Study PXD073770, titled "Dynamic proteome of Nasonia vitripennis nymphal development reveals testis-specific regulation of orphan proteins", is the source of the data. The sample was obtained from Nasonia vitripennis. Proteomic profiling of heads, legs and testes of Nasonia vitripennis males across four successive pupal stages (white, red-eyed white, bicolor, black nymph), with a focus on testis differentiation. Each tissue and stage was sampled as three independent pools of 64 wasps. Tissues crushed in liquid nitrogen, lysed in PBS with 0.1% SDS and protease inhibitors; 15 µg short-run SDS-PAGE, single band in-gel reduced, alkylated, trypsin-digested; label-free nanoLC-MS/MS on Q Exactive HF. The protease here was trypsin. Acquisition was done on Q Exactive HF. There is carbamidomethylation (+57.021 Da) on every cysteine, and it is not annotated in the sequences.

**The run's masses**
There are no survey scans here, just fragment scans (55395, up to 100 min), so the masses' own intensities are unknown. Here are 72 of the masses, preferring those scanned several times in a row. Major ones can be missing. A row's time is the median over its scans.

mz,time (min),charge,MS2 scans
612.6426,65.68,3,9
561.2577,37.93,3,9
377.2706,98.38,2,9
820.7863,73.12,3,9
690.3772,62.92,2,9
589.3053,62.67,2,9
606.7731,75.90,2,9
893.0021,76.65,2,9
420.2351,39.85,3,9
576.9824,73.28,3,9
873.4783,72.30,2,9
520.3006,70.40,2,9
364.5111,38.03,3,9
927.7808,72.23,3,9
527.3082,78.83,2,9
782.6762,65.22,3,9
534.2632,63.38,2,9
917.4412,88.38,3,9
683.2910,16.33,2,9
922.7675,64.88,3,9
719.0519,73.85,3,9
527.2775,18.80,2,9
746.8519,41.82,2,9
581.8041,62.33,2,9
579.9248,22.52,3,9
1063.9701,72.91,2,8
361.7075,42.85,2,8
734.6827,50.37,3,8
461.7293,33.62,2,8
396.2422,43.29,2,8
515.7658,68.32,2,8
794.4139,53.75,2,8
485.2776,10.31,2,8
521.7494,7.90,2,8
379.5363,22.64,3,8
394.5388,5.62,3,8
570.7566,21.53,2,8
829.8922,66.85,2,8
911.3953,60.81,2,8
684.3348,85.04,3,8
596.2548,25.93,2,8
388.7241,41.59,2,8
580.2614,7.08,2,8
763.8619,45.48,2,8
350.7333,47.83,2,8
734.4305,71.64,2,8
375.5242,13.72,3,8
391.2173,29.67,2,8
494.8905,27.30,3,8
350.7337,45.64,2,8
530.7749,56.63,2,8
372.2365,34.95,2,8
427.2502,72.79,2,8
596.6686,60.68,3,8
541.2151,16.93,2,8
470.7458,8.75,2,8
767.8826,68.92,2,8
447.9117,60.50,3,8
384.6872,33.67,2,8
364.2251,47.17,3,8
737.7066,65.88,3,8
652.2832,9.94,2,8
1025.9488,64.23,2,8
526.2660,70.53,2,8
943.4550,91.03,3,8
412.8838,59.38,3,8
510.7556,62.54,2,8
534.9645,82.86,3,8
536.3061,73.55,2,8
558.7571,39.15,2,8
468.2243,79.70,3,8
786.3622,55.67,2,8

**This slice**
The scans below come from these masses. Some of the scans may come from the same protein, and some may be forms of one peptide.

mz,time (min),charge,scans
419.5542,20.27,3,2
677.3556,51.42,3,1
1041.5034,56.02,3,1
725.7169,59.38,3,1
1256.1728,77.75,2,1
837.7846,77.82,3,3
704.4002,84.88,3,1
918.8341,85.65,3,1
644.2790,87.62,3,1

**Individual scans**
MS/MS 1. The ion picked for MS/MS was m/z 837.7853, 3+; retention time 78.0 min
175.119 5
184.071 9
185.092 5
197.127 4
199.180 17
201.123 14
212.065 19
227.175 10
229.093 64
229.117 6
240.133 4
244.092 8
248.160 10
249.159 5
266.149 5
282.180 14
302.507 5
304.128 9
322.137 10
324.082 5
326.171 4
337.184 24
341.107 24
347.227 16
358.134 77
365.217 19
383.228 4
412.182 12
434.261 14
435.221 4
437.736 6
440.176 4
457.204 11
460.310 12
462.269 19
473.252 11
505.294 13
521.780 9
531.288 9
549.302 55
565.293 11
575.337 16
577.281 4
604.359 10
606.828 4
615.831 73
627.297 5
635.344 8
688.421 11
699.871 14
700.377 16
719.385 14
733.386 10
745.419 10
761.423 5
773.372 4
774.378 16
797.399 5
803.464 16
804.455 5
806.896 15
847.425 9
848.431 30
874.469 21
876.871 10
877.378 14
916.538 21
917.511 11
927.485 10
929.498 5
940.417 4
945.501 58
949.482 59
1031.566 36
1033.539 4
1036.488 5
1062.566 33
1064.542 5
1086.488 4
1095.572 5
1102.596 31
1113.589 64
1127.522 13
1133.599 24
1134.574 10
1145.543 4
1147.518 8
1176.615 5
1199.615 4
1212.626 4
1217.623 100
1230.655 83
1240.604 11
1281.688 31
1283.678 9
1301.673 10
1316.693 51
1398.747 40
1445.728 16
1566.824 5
Proposed sequence: SPPPAVPVEAPAPAPAITEDVASVTK (near certain)
From: Uncharacterized protein (100119412, A0A7M7G403)
Matched peaks: 248.160 y2; 347.227 y3; 434.261 y4; 505.294 y5; 604.359 y6; 719.385 y7; 848.431 y8; 949.482 y9; 1062.566 y10; 1133.599 y11; 1230.655 y12; 615.831 y12++; 1301.673 y13; 1398.747 y14; 699.871 y14++; 1566.824 y16; 1031.566 y21++; 185.092 b2; 549.302 b6; 745.419 b8; 874.469 b9; 945.501 b10; 1113.589 b12; 1281.688 b14; 1212.626 y12-H2O; 606.828 y12-H2O++; 1283.678 y13-H2O; 531.288 b6-H2O; 927.485 b10-H2O; 1095.572 b12-H2O; 917.511 a10; 197.127 internal VP; 201.123 internal VT; 229.117 internal VE; 240.133 internal APA; 266.149 internal PPA; 282.180 internal PAI; 326.171 internal PVE; 337.184 internal APAP; 365.217 internal PPAV; 383.228 internal PAIT; 462.269 internal PPPAV; 565.293 internal PVEAPA; 627.297 internal PAITED; 700.377 y14++ isotope

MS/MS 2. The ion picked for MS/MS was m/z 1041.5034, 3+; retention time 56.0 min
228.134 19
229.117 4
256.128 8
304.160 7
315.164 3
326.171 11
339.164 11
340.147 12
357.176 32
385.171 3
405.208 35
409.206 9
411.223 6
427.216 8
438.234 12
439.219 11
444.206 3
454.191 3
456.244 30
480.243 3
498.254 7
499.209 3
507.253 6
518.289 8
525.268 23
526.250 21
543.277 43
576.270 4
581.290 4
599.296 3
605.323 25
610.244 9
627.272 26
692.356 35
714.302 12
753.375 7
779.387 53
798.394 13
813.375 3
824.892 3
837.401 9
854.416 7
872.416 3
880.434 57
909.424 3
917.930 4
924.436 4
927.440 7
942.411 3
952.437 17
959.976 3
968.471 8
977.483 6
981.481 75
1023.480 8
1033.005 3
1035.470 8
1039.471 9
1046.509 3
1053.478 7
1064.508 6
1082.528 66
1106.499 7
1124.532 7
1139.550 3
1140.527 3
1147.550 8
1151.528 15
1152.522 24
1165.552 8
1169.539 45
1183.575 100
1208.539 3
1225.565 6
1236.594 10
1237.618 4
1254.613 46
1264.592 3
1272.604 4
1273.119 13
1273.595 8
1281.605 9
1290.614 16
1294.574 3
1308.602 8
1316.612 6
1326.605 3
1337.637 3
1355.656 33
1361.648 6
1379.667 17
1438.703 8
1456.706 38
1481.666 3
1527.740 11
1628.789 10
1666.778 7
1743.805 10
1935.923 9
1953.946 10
Proposed sequence: QVEVSPGTENQPIDTATTATTTTSSSITER (near certain)
From: Uncharacterized protein (100119412, A0A7M7G403)
Matched peaks: 304.160 y2; 405.208 y3; 518.289 y4; 605.323 y5; 692.356 y6; 779.387 y7; 880.434 y8; 981.481 y9; 1082.528 y10; 1183.575 y11; 1254.613 y12; 1355.656 y13; 1456.706 y14; 1527.740 y15; 1628.789 y16; 1743.805 y17; 872.416 y17++; 1953.946 y19; 977.483 y19++; 1290.614 y25++; 228.134 b2; 357.176 b3; 456.244 b4; 543.277 b5; 798.394 b8; 927.440 b9; 1169.539 b11; 1379.667 b13; 1666.778 b16; 1064.508 y10-H2O; 1236.594 y12-H2O; 1438.703 y14-H2O; 968.471 y19-H2O++; 1033.005 y20-NH3++; 1281.605 y25-H2O++; 339.164 b3-H2O; 340.147 b3-NH3; 438.234 b4-H2O; 439.219 b4-NH3; 525.268 b5-H2O; 526.250 b5-NH3; 909.424 b9-H2O; 1151.528 b11-H2O; 1152.522 b11-NH3; 229.117 internal VE; 256.128 internal PGT; 326.171 internal PID; 385.171 internal PGTE; 427.216 internal PIDT; 498.254 internal PIDTA; 499.209 internal PGTEN; 627.272 internal PGTENQ

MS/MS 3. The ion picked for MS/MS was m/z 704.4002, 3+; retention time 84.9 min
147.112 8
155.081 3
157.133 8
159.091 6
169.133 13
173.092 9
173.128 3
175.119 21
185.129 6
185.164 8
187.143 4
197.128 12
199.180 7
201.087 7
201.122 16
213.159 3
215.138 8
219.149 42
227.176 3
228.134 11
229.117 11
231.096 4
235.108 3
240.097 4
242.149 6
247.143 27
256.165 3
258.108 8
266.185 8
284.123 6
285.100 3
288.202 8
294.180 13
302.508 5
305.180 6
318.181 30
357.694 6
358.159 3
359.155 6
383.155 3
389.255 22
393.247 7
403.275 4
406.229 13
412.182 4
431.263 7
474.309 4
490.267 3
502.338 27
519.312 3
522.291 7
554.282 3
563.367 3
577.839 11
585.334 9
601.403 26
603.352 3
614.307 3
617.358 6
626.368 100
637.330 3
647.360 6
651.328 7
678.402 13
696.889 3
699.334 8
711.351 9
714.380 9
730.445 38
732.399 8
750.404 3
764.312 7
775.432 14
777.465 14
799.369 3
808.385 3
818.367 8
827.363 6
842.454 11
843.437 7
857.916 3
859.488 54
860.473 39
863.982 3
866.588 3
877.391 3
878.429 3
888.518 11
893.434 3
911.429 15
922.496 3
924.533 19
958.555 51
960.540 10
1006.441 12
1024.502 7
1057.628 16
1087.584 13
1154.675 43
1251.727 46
Proposed sequence: FVALATEQPPVVEEVLTIR (very likely)
From: Uncharacterized protein (100119412, A0A7M7G403)
Matched peaks: 175.119 y1; 288.202 y2; 389.255 y3; 502.338 y4; 601.403 y5; 730.445 y6; 859.488 y7; 958.555 y8; 1057.628 y9; 1154.675 y10; 577.839 y10++; 1251.727 y11; 626.368 y11++; 247.143 b2; 318.181 b3; 431.263 b4; 603.352 b6; 732.399 b7; 617.358 y11-H2O++; 585.334 b6-H2O; 714.380 b7-H2O; 219.149 a2; 155.081 internal AT-H2O; 157.133 internal AL-CO; 169.133 internal PV-CO; 173.092 internal AT; 185.129 internal AL; 185.164 internal VL-CO; 187.143 internal LT-CO; 197.128 internal PV; 213.159 internal VL; 215.138 internal LT; 229.117 internal VE; 231.096 internal TE; 240.097 internal EQ-H2O; 256.165 internal ALA; 258.108 internal EQ; 294.180 internal PPV; 358.159 internal VEE; 359.155 internal TEQ; 393.247 internal PPVV; 522.291 internal PPVVE; 554.282 internal PVVEE
Likely co-fragmented peptide: VTTM(ox)DAELEFAIQQITTGK, charge 3, m/z 704.69; its peaks: 147.112 y1; 201.122 b2; 305.180 y3; 406.229 y4; 519.312 y5; 764.312 b7; 775.432 y7; 877.391 b8; 888.518 y8; 1006.441 b9

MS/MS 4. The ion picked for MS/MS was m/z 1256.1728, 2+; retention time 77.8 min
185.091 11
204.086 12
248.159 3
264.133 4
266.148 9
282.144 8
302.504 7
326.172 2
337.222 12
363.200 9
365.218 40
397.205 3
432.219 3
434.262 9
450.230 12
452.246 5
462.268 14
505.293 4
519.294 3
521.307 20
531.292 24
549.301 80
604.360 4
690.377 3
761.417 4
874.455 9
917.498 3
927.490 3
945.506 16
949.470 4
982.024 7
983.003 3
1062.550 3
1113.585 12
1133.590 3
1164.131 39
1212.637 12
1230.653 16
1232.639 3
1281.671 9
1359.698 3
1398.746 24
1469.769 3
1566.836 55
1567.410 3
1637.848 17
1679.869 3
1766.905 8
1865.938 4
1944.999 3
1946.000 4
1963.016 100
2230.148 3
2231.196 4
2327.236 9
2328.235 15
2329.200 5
Same neutral mass as scan 1, in a different charge state and at about the same time. Shared peaks include that scan's y5, y6, y9, y10, y11, y12, y14 and y16.
Proposed sequence: SPPPAVPVEAPAPAPAITEDVASVTK (near certain)
From: Uncharacterized protein (100119412, A0A7M7G403)
Matched peaks: 248.159 y2; 434.262 y4; 505.293 y5; 604.360 y6; 949.470 y9; 1062.550 y10; 1133.590 y11; 1230.653 y12; 1398.746 y14; 1469.769 y15; 1566.836 y16; 1637.848 y17; 1766.905 y18; 1865.938 y19; 1963.016 y20; 982.024 y20++; 2230.148 y23; 2327.236 y24; 1164.131 y24++; 1212.637 y25++; 185.091 b2; 282.144 b3; 450.230 b5; 549.301 b6; 874.455 b9; 945.506 b10; 1113.585 b12; 1281.671 b14; 1944.999 y20-H2O; 1946.000 y20-NH3; 264.133 b3-H2O; 432.219 b5-H2O; 531.292 b6-H2O; 927.490 b10-H2O; 521.307 a6; 917.498 a10; 266.148 internal PPA; 363.200 internal PPPA; 365.218 internal PPAV; 397.205 internal PVEA; 462.268 internal PPPAV; 2328.235 y24 isotope

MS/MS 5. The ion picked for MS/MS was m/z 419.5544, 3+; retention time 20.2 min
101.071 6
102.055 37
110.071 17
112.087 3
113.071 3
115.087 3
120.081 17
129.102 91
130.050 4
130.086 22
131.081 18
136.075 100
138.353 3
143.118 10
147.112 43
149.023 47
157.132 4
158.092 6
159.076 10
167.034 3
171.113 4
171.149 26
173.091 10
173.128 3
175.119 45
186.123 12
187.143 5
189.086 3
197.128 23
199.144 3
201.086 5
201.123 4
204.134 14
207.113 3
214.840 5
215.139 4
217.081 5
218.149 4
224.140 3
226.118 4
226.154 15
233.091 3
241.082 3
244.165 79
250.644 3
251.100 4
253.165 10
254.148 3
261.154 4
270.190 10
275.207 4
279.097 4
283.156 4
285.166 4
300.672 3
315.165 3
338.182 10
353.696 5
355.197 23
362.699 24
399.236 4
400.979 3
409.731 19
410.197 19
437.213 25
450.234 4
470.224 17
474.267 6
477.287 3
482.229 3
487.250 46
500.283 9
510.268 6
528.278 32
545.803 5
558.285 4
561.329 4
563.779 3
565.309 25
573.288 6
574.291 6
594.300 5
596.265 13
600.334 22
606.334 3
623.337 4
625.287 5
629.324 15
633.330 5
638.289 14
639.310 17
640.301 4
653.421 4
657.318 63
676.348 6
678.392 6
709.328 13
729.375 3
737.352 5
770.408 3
Proposed sequence: LREEELNEPK (near certain)
From: Uncharacterized protein (100119412, A0A7M7G403)
Matched peaks: 147.112 y1; 244.165 y2; 487.250 y4; 600.334 y5; 300.672 y5++; 729.375 y6; 270.190 b2; 399.236 b3; 528.278 b4; 657.318 b5; 770.408 b6; 129.102 y1-H2O; 130.086 y1-NH3; 226.154 y2-H2O; 355.197 y3-H2O; 470.224 y4-NH3; 253.165 b2-NH3; 510.268 b4-H2O; 639.310 b5-H2O; 500.283 a4; 629.324 a5; 102.055 immonium E; 112.087 immonium R-NH3

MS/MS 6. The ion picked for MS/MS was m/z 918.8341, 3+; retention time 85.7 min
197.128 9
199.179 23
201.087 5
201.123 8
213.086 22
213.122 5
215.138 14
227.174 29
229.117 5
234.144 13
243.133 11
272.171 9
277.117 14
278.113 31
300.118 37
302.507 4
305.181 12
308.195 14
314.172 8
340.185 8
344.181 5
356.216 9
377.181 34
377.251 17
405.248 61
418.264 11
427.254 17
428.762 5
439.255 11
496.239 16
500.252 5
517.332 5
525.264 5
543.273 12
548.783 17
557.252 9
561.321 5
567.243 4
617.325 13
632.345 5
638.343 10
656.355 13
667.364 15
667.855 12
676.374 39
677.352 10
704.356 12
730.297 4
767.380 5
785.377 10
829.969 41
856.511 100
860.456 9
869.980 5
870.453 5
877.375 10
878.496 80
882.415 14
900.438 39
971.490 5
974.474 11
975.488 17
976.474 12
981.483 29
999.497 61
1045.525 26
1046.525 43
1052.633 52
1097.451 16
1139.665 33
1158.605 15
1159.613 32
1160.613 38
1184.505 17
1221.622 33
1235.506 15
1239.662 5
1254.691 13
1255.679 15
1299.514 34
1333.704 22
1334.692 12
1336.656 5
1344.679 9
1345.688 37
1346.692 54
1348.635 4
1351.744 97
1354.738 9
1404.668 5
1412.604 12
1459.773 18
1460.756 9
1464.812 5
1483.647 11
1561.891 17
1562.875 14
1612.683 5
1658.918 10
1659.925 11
Proposed sequence: TLEAQLEDVPPPLPDSPVPLEVIASK (near certain)
From: Uncharacterized protein (100119412, A0A7M7G403)
Matched peaks: 234.144 y2; 305.181 y3; 418.264 y4; 517.332 y5; 856.511 y8; 428.762 y8++; 1052.633 y10; 1139.665 y11; 1254.691 y12; 1351.744 y13; 676.374 y13++; 1561.891 y15; 1658.918 y16; 829.969 y16++; 878.496 y17++; 215.138 b2; 344.181 b3; 543.273 b5; 656.355 b6; 999.497 b9; 201.123 y4-NH3++; 667.364 y13-H2O++; 869.980 y17-NH3++; 197.128 b2-H2O; 525.264 b5-H2O; 638.343 b6-H2O; 882.415 b8-H2O; 981.483 b9-H2O; 201.087 internal EA; 213.086 internal PD; 229.117 internal EV; 243.133 internal LE; 300.118 internal PDS; 308.195 internal PPL; 314.172 internal LEA; 340.185 internal PLE; 405.248 internal PPPL; 439.255 internal VPLE; 496.239 internal PDSPV; 617.325 internal PPPLPD; 1659.925 y16 isotope

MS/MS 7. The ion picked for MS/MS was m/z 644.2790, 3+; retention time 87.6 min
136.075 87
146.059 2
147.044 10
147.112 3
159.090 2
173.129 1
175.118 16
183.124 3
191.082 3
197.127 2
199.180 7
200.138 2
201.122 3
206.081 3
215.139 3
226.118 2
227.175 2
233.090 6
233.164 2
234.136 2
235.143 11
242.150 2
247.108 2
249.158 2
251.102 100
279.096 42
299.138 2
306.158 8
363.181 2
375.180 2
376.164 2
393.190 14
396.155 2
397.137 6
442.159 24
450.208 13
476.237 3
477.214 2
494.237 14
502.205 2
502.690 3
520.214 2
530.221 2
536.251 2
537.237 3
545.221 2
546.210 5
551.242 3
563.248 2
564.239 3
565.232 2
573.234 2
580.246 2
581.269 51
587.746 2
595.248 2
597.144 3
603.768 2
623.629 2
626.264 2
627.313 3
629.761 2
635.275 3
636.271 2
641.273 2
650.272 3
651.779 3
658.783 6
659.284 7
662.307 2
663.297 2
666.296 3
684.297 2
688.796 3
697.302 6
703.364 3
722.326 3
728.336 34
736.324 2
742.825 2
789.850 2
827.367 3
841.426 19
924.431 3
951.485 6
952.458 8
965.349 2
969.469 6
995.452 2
Proposed sequence: no confident match

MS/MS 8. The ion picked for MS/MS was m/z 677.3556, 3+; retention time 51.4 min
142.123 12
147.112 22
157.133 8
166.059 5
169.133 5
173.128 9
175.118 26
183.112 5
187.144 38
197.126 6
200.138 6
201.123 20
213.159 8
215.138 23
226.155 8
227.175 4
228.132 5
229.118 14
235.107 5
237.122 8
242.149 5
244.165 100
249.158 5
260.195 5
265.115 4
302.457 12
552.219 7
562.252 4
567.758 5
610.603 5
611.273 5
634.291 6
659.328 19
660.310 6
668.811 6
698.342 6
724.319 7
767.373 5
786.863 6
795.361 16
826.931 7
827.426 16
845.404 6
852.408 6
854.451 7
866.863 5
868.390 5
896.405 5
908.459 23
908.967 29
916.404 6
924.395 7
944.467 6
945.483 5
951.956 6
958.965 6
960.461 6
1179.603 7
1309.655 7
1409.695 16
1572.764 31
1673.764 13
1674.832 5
Proposed sequence: ITYTEDVLLQRPNQDPK (very likely)
From: NADH dehydrogenase [ubiquinone] 1 alpha subcomplex assembly factor 3 (A0A7M7H603)
Matched peaks: 147.112 y1; 244.165 y2; 698.342 y6; 854.451 y7; 826.931 y14++; 908.459 y15++; 215.138 b2; 226.155 y2-H2O; 197.126 b2-H2O; 827.426 b14-H2O++; 187.144 a2; 908.967 y15++ isotope

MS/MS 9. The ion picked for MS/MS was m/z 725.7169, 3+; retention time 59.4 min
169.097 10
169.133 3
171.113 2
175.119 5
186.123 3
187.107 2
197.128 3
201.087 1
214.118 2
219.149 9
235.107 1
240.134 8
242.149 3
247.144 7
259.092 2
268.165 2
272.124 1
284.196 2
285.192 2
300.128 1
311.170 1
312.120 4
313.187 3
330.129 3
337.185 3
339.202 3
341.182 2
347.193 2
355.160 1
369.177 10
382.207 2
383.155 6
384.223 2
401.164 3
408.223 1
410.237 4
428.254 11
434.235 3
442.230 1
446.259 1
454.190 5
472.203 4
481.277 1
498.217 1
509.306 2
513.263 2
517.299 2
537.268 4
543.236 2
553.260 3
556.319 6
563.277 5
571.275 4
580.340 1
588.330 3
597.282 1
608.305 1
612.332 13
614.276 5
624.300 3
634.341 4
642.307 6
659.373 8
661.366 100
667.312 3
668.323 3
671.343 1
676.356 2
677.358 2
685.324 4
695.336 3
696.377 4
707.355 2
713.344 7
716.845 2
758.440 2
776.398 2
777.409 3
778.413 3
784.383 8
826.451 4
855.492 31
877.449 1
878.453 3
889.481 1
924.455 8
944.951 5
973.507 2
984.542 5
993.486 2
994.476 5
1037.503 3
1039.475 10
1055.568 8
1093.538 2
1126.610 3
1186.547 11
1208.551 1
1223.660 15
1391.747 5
Proposed sequence: EEAAAVAAAPAPAAEPVAAAVAEK (near certain)
From: Uncharacterized protein (100119412, A0A7M7G403)
Matched peaks: 347.193 y3; 446.259 y4; 517.299 y5; 588.330 y6; 659.373 y7; 758.440 y8; 855.492 y9; 428.254 y9++; 984.542 y10; 1055.568 y11; 1126.610 y12; 1223.660 y13; 612.332 y13++; 1391.747 y15; 696.377 y15++; 259.092 b2; 330.129 b3; 401.164 b4; 472.203 b5; 571.275 b6; 642.307 b7; 713.344 b8; 784.383 b9; 312.120 b3-H2O; 383.155 b4-H2O; 454.190 b5-H2O; 553.260 b6-H2O; 624.300 b7-H2O; 695.336 b8-H2O; 214.118 internal AAA; 240.134 internal AAP; 242.149 internal AAV; 268.165 internal PVA; 272.124 internal EAA; 311.170 internal AAAP; 313.187 internal AAAV; 337.185 internal APAP; 339.202 internal PVAA; 369.177 internal PAAE; 408.223 internal PAPAA; 410.237 internal PVAAA; 509.306 internal PVAAAV; 537.268 internal PAPAAE
Likely co-fragmented peptide: ECNNPIHLTVDTTLEGTTR, charge 3, m/z 724.35; its peaks: 175.119 y1; 434.235 y4; 563.277 y5; 777.409 y7; 878.453 y8; 993.486 y9

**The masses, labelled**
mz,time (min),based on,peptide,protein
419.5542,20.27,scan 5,LREEELNEPK,Uncharacterized protein (A0A7M7G403)
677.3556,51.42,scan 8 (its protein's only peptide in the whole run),ITYTEDVLLQRPNQDPK,NADH dehydrogenase [ubiquinone] 1 alpha subcomplex assembly factor 3 (A0A7M7H603) (rests on one peptide)
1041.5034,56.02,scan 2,QVEVSPGTENQPIDTATTATTTTSSSITER,Uncharacterized protein (A0A7M7G403)
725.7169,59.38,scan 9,EEAAAVAAAPAPAAEPVAAAVAEK,Uncharacterized protein (A0A7M7G403)
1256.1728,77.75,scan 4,SPPPAVPVEAPAPAPAITEDVASVTK,Uncharacterized protein (A0A7M7G403)
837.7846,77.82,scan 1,SPPPAVPVEAPAPAPAITEDVASVTK,Uncharacterized protein (A0A7M7G403)
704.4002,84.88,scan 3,FVALATEQPPVVEEVLTIR,Uncharacterized protein (A0A7M7G403)
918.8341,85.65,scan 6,TLEAQLEDVPPPLPDSPVPLEVIASK,Uncharacterized protein (A0A7M7G403)
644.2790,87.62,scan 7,unknown,-

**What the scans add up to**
- Scans 1, 2, 3, 4, 5, 6 and 9: 6 peptides of Uncharacterized protein (100119412, A0A7M7G403). These scans cover residues 252-305, 375-403, 478-503 and 675-700 of its 740 residues.